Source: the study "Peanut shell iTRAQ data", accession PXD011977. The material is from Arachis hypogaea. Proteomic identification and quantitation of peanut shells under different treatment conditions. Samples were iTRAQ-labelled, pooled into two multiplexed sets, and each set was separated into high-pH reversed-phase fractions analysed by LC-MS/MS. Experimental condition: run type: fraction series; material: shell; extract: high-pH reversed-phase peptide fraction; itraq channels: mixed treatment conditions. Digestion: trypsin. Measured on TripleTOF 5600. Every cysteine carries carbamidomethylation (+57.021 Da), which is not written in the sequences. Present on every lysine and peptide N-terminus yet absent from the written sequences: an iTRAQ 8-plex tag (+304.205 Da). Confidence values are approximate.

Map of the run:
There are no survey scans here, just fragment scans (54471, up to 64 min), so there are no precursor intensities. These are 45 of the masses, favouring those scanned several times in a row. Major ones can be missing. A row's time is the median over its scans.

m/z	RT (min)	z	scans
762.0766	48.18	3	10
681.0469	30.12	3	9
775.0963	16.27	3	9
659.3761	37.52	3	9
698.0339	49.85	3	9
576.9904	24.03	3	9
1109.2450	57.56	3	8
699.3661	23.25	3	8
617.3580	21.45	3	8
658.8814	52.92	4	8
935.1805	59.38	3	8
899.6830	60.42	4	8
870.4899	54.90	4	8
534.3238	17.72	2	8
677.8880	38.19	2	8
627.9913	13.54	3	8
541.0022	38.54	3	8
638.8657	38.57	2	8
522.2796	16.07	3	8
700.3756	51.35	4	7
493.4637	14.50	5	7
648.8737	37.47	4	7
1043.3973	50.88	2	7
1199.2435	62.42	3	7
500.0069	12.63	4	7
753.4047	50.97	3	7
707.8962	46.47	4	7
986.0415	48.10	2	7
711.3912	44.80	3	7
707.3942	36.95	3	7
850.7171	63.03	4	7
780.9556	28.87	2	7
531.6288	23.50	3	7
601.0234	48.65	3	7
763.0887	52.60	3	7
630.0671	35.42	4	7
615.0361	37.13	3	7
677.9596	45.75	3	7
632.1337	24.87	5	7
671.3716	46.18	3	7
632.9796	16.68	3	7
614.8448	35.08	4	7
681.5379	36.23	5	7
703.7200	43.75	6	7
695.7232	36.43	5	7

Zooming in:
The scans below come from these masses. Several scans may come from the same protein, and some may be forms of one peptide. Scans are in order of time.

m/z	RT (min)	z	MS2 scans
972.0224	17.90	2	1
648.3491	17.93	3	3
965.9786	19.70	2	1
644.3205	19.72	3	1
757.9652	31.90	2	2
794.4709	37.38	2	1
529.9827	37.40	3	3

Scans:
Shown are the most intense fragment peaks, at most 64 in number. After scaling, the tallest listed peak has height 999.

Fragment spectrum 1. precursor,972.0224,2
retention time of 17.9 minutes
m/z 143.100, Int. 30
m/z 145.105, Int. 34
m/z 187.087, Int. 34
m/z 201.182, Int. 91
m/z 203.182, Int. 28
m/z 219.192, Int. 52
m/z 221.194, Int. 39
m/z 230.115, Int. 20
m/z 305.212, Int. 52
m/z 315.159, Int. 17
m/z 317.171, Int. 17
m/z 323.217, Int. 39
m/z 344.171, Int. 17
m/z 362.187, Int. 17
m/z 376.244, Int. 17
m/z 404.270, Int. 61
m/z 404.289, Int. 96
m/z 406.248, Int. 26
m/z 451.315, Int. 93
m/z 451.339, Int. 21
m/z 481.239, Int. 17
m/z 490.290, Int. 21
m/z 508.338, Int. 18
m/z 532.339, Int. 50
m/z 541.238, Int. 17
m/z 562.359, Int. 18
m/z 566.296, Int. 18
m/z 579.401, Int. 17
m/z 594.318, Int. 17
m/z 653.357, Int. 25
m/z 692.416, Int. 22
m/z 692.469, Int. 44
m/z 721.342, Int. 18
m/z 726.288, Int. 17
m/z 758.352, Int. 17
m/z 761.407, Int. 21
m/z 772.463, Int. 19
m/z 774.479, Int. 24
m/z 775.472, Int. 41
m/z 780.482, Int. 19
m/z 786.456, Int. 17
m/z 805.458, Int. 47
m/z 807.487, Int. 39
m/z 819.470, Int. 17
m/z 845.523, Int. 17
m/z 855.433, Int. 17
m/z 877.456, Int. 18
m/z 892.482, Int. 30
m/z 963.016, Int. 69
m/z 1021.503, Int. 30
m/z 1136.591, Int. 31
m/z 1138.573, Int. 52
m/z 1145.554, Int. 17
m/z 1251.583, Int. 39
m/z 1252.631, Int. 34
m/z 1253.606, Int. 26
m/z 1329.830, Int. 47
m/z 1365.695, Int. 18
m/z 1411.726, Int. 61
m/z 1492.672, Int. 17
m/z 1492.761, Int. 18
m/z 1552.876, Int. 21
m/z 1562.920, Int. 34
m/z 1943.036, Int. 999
Suggested sequence: VQCLSEDDLQK (firm, 99%)
Peak annotations: 305.212 [intact tag] | 404.289 [b(1)+] | 451.315 [y(1)+] | 532.339 [b(2)+] | 562.359 [y(2)-NH3+] | 692.469 [y(3)+] | 805.458 [b(4)+] | 807.487 [y(4)+] | 892.482 [b(5)+] | 963.016 [precursor-H2O++] | 1138.573 [y(7)+] | 1251.583 [b(8)+] | 1411.726 [y(9)+] | 1943.036 [precursor+]

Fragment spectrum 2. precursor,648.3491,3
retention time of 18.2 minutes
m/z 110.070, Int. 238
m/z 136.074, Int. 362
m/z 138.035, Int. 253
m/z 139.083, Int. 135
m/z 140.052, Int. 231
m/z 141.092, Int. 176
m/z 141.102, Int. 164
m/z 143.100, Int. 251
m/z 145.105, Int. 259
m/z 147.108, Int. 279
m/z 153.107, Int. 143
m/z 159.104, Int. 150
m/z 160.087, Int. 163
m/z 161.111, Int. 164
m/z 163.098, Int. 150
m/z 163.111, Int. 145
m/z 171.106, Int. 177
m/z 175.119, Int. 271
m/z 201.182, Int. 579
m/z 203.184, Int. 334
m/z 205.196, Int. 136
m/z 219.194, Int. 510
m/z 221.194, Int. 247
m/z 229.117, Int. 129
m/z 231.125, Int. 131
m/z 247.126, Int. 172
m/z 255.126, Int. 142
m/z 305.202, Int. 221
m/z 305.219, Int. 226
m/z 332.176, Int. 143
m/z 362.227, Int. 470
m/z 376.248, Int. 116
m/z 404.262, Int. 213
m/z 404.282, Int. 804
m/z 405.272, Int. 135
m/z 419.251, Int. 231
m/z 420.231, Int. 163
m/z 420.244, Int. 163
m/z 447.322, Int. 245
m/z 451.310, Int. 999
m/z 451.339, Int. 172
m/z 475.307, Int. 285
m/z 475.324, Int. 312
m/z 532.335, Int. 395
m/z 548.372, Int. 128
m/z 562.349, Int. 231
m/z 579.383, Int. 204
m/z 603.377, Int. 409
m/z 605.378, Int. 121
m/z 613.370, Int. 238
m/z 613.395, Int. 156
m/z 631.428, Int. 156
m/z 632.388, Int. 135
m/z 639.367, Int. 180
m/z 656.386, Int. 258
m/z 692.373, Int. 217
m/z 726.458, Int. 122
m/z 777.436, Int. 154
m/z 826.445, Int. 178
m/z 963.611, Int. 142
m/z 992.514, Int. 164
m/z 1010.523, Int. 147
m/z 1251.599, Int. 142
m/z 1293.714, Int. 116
Same neutral mass as scan 1, in a different charge state and at about the same time. Recurring here: that scan's b(1)+, b(2)+, b(8)+ and y(1)+.
Suggested sequence: VQCLSEDDLQK (firm, 98%)
Peak annotations: 404.282 [b(1)+] | 451.310 [y(1)+] | 532.335 [b(2)+] | 562.349 [y(2)-NH3+] | 579.383 [y(2)+] | 692.373 [b(3)+] | 1251.599 [b(8)+]

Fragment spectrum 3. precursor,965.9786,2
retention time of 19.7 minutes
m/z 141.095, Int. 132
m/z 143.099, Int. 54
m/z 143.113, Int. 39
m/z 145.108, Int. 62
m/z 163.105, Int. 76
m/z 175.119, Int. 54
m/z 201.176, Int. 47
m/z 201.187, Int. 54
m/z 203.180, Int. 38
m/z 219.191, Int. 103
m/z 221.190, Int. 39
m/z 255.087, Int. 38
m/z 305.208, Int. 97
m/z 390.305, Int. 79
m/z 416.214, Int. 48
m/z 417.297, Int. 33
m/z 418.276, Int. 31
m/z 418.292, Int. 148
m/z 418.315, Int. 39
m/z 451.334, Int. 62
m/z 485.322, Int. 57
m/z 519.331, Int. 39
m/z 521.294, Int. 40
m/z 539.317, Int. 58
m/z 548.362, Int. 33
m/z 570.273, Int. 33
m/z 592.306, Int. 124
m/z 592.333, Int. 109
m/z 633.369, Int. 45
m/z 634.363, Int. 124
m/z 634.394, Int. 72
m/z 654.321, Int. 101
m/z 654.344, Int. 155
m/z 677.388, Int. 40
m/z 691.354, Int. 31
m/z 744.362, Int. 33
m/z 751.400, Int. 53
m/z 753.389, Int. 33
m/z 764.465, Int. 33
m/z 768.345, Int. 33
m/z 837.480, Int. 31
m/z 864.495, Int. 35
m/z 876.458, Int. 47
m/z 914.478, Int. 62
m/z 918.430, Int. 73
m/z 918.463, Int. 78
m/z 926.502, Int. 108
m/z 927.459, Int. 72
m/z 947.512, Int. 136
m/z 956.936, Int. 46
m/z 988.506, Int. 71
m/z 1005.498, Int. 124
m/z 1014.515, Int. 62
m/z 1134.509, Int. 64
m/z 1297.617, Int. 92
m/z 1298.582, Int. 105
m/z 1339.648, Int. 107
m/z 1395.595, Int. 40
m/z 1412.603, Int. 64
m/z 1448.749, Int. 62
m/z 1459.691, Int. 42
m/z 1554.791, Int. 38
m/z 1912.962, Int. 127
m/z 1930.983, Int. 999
Suggested sequence: LTDYESPGGDAAFQR (good, 90%)
Peak annotations: 175.119 [y(1)+] | 305.208 [intact tag] | 390.305 [a(1)+] | 418.292 [b(1)+] | 519.331 [b(2)+] | 592.306 [y(5)+] | 634.363 [b(3)+] | 918.430 [y(9)+] | 1134.509 [y(11)+] | 1339.648 [b(10)+] | 1395.595 [y(13)-NH3+] | 1412.603 [y(13)+]

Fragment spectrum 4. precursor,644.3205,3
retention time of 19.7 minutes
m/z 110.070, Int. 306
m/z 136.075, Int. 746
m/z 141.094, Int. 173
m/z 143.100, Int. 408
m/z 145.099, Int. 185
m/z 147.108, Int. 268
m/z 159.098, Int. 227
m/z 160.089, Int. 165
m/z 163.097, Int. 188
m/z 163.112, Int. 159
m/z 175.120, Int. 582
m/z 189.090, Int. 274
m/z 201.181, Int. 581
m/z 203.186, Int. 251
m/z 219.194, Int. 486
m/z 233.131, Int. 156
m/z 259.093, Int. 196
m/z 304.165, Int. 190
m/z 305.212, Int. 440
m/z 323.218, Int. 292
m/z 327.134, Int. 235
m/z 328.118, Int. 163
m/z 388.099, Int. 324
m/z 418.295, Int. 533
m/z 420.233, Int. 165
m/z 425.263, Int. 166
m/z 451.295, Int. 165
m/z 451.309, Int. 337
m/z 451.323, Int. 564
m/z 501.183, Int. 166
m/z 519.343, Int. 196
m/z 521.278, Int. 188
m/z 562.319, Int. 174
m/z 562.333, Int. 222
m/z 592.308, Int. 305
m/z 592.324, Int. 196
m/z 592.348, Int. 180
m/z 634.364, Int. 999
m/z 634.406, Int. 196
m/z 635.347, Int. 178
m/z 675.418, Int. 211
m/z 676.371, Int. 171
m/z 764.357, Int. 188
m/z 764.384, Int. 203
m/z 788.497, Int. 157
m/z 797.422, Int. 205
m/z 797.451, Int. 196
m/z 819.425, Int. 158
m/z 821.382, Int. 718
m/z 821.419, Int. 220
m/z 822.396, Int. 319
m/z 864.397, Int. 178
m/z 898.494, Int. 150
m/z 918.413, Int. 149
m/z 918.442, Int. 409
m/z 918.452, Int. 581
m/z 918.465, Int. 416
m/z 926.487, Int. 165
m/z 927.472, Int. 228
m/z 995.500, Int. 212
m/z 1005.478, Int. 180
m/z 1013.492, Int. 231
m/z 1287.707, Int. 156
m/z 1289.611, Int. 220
The same neutral mass as scan 3, in a different charge state and at about the same time. The peaks in common include that scan's b(1)+, b(2)+, b(3)+, y(1)+ and y(9)+.
Suggested sequence: LTDYESPGGDAAFQR (firm, 99%)
Peak annotations: 136.075 [immonium Y] | 175.120 [y(1)+] | 305.212 [intact tag] | 418.295 [b(1)+] | 519.343 [b(2)+] | 521.278 [y(4)+] | 592.324 [y(5)+] | 634.364 [b(3)+] | 764.357 [y(7)+] | 797.422 [b(4)+] | 821.382 [y(8)+] | 918.442 [y(9)+] | 926.487 [b(5)+] | 995.500 [b(6)-H2O+] | 1005.478 [y(10)+] | 1013.492 [b(6)+]

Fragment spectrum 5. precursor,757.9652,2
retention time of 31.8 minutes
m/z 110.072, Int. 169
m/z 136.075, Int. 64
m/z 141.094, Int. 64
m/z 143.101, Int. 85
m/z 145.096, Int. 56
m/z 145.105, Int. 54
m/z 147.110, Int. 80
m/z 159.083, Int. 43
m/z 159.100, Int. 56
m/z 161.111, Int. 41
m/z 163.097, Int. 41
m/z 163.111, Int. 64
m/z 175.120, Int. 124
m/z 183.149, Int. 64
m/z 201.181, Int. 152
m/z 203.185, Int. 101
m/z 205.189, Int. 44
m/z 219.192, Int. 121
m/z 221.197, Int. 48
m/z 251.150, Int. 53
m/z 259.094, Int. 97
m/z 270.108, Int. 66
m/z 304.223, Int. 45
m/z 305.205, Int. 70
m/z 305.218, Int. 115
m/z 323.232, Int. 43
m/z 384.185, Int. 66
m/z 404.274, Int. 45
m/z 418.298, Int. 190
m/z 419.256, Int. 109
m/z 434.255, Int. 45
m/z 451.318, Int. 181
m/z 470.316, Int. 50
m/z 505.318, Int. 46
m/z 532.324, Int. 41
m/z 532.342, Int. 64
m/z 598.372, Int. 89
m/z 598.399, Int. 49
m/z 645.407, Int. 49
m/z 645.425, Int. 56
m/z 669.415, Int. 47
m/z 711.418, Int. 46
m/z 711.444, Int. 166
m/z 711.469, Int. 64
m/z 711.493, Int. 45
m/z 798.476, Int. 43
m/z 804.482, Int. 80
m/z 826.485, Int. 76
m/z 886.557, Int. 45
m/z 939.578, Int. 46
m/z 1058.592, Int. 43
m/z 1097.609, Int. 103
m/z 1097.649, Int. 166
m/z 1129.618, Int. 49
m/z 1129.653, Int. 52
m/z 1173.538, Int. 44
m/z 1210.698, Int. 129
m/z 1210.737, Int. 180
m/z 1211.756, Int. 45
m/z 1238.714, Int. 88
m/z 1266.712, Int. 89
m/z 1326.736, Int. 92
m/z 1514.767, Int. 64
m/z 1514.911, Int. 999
Suggested sequence: ISALDIGAPVVR (firm, 99%)
Peak annotations: 175.120 [y(1)+] | 305.218 [intact tag] | 418.298 [b(1)+] | 470.316 [y(4)+] | 598.372 [y(6)+] | 711.444 [y(7)+] | 804.482 [b(5)+] | 826.485 [y(8)+] | 939.578 [y(9)+] | 1097.649 [y(11)+]

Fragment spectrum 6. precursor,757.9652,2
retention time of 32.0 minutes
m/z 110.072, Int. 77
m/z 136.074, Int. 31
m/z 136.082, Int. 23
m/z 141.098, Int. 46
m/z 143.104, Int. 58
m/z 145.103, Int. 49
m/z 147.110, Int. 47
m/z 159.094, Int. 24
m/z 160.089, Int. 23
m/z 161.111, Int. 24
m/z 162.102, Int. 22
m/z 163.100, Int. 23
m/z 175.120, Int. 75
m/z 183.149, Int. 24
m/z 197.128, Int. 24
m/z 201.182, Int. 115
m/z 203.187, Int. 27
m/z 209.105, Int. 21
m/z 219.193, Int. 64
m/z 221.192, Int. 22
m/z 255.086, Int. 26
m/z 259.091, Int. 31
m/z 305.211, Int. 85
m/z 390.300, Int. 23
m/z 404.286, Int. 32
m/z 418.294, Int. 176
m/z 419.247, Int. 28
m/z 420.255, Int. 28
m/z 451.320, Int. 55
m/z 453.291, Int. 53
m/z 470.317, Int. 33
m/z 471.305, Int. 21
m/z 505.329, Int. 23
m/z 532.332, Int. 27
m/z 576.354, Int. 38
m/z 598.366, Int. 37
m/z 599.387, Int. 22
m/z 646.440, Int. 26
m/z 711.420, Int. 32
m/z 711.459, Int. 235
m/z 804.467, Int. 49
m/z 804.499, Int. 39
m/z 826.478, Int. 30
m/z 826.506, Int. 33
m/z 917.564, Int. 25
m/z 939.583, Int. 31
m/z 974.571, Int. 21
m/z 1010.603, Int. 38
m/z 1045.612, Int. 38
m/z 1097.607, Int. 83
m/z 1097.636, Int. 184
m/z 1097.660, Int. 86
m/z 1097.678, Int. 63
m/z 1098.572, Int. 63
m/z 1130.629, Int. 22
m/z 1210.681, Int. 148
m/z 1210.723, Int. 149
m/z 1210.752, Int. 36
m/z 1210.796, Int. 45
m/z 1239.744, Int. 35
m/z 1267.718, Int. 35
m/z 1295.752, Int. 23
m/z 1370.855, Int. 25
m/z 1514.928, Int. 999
The same precursor as scan 5 and at about the same time. The peaks in common include that scan's b(1)+, b(5)+, y(1)+, y(4)+, y(6)+, y(7)+, y(8)+ and y(11)+.
Suggested sequence: ISALDIGAPVVR (firm, 99%)
Peak annotations: 175.120 [y(1)+] | 305.211 [intact tag] | 390.300 [a(1)+] | 418.294 [b(1)+] | 453.291 [y(4)-NH3+] | 470.317 [y(4)+] | 505.329 [b(2)+] | 598.366 [y(6)+] | 711.459 [y(7)+] | 804.467 [b(5)+] | 826.478 [y(8)+] | 917.564 [b(6)+] | 974.571 [b(7)+] | 1010.603 [y(10)+] | 1045.612 [b(8)+] | 1097.636 [y(11)+] | 1514.928 [precursor+]

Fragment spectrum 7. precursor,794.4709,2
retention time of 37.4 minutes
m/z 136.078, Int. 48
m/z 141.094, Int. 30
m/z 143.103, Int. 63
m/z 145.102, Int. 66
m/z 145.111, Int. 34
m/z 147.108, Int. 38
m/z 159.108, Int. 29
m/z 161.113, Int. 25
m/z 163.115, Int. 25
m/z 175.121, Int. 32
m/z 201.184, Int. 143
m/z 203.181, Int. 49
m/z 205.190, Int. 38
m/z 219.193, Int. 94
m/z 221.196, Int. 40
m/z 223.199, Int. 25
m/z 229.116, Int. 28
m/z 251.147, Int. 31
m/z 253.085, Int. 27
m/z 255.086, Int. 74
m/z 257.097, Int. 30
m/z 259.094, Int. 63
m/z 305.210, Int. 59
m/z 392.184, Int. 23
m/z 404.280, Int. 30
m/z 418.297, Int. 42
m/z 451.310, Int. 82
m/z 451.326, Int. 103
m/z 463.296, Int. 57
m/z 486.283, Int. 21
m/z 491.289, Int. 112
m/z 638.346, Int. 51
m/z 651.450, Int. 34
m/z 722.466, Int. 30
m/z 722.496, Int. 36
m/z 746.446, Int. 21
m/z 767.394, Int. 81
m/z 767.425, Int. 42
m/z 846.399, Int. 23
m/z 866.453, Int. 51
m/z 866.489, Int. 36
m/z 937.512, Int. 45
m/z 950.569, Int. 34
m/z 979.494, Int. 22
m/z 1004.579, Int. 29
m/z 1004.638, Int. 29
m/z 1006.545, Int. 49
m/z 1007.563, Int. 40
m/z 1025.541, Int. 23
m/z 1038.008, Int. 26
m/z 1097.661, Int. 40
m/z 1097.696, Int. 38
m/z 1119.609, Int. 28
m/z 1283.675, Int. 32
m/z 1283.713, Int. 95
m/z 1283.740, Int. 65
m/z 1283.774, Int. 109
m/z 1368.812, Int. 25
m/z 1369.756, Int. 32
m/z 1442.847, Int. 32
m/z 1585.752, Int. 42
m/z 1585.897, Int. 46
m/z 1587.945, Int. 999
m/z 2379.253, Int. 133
Suggested sequence: WFEVASLK (good, 90%)
Peak annotations: 305.210 [intact tag] | 451.326 [y(1)+] | 463.296 [a(1)+] | 491.289 [b(1)+] | 638.346 [b(2)+] | 722.466 [y(4)+] | 767.394 [b(3)+] | 866.453 [b(4)+] | 937.512 [b(5)+] | 950.569 [y(6)+] | 1006.545 [b(6)-H2O+] | 1097.661 [y(7)+] | 1119.609 [b(7)-H2O+]

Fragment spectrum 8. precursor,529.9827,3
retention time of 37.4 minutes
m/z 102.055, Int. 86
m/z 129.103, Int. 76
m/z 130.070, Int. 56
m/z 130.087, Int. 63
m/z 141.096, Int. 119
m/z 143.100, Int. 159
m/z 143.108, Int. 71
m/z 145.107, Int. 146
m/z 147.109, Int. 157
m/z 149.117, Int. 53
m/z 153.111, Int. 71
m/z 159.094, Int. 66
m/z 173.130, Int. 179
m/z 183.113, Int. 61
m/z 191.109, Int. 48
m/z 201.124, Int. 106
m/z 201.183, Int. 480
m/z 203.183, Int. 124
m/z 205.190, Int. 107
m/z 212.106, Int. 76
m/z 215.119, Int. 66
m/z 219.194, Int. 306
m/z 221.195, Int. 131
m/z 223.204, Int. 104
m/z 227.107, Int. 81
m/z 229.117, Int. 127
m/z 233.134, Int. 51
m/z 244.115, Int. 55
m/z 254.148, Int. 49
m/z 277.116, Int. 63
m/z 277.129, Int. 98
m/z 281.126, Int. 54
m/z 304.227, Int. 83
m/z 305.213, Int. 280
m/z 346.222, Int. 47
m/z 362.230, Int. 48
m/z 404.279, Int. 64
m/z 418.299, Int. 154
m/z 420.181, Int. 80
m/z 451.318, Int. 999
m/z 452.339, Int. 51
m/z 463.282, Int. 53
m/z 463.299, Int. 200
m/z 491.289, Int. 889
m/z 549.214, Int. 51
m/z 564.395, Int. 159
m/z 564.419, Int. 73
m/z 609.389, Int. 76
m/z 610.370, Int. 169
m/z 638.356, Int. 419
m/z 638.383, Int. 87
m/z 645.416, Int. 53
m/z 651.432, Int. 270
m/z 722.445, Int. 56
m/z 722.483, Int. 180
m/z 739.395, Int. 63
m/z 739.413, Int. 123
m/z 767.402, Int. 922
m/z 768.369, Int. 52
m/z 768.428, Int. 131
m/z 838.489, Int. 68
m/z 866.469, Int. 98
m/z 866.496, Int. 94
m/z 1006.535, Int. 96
Same neutral mass as scan 7, in a different charge state and at about the same time. Shared peaks include that scan's b(1)+, b(2)+, b(3)+, b(4)+, y(1)+ and y(4)+.
Suggested sequence: WFEVASLK (firm, 99%)
Peak annotations: 102.055 [immonium E] | 159.094 [immonium W] | 173.130 [internal SL-CO] | 183.113 [internal SL-H2O] | 201.124 [internal SL] | 229.117 [internal EV] | 277.116 [internal FE] | 305.213 [intact tag] | 451.318 [y(1)+] | 463.299 [a(1)+] | 491.289 [b(1)+] | 564.395 [y(2)+] | 610.370 [a(2)+] | 638.356 [b(2)+] | 651.432 [y(3)+] | 722.483 [y(4)+] | 739.413 [a(3)+] | 767.402 [b(3)+] | 866.469 [b(4)+] | 1006.535 [b(6)-H2O+]

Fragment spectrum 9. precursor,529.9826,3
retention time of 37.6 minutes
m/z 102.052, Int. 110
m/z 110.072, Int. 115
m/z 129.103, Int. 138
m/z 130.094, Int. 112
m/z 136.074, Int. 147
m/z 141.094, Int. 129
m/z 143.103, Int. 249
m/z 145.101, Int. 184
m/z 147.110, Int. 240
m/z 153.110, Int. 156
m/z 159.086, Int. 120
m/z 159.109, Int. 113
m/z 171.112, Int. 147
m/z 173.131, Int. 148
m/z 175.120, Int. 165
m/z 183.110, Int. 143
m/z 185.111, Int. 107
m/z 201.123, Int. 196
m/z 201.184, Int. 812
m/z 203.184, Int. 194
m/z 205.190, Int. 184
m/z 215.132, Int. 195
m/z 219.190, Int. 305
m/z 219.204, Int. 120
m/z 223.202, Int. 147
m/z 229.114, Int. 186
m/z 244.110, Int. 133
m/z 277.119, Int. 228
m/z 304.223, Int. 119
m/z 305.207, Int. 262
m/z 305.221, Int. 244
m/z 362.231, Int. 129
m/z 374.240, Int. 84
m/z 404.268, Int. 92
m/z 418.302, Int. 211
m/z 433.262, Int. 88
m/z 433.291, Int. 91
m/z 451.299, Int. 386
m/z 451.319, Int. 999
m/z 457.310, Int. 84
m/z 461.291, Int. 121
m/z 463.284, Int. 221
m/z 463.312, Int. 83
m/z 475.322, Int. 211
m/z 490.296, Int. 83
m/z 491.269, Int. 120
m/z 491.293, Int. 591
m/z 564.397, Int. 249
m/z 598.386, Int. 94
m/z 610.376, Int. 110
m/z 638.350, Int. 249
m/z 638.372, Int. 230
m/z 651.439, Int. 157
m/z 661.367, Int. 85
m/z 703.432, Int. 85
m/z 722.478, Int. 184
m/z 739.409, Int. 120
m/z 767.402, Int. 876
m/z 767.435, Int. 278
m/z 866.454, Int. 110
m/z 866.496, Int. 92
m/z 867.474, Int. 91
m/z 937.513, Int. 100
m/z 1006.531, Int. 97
Same precursor as scan 8 and at about the same time. The peaks in common include that scan's b(1)+, b(2)+, b(3)+, b(4)+, y(1)+, y(2)+, y(3)+ and y(4)+.
Suggested sequence: WFEVASLK (firm, 99%)
Peak annotations: 451.319 [y(1)+] | 491.293 [b(1)+] | 564.397 [y(2)+] | 610.376 [a(2)+] | 638.350 [b(2)+] | 651.439 [y(3)+] | 722.478 [y(4)+] | 739.409 [a(3)+] | 767.402 [b(3)+] | 866.454 [b(4)+] | 937.513 [b(5)+] | 1006.531 [b(6)-H2O+]

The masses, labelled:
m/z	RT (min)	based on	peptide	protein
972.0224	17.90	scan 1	VQCLSEDDLQK	Lipocalin/cytosolic fatty-acid binding domain-containing protein (A0A445C3N6)
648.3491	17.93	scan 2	VQCLSEDDLQK	Lipocalin/cytosolic fatty-acid binding domain-containing protein (A0A445C3N6)
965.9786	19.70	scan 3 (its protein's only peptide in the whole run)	LTDYESPGGDAAFQR	non-specific serine/threonine protein kinase (A0A445DMX3) (rests on one peptide)
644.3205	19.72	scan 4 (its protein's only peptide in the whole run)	LTDYESPGGDAAFQR	non-specific serine/threonine protein kinase (A0A445DMX3) (rests on one peptide)
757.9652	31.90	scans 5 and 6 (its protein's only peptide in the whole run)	ISALDIGAPVVR	Uncharacterized protein (A0A444WSZ1) (rests on one peptide)
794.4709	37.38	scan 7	WFEVASLK	Lipocalin/cytosolic fatty-acid binding domain-containing protein (A0A445C3N6)
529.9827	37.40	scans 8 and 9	WFEVASLK	Lipocalin/cytosolic fatty-acid binding domain-containing protein (A0A445C3N6)

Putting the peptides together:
- Scans 1, 2, 7, 8 and 9: 2 peptides of Lipocalin/cytosolic fatty-acid binding domain-containing protein (Ahy_A07g031359, A0A445C3N6). These scans cover residues 137-144 and 193-203 of its 337 residues.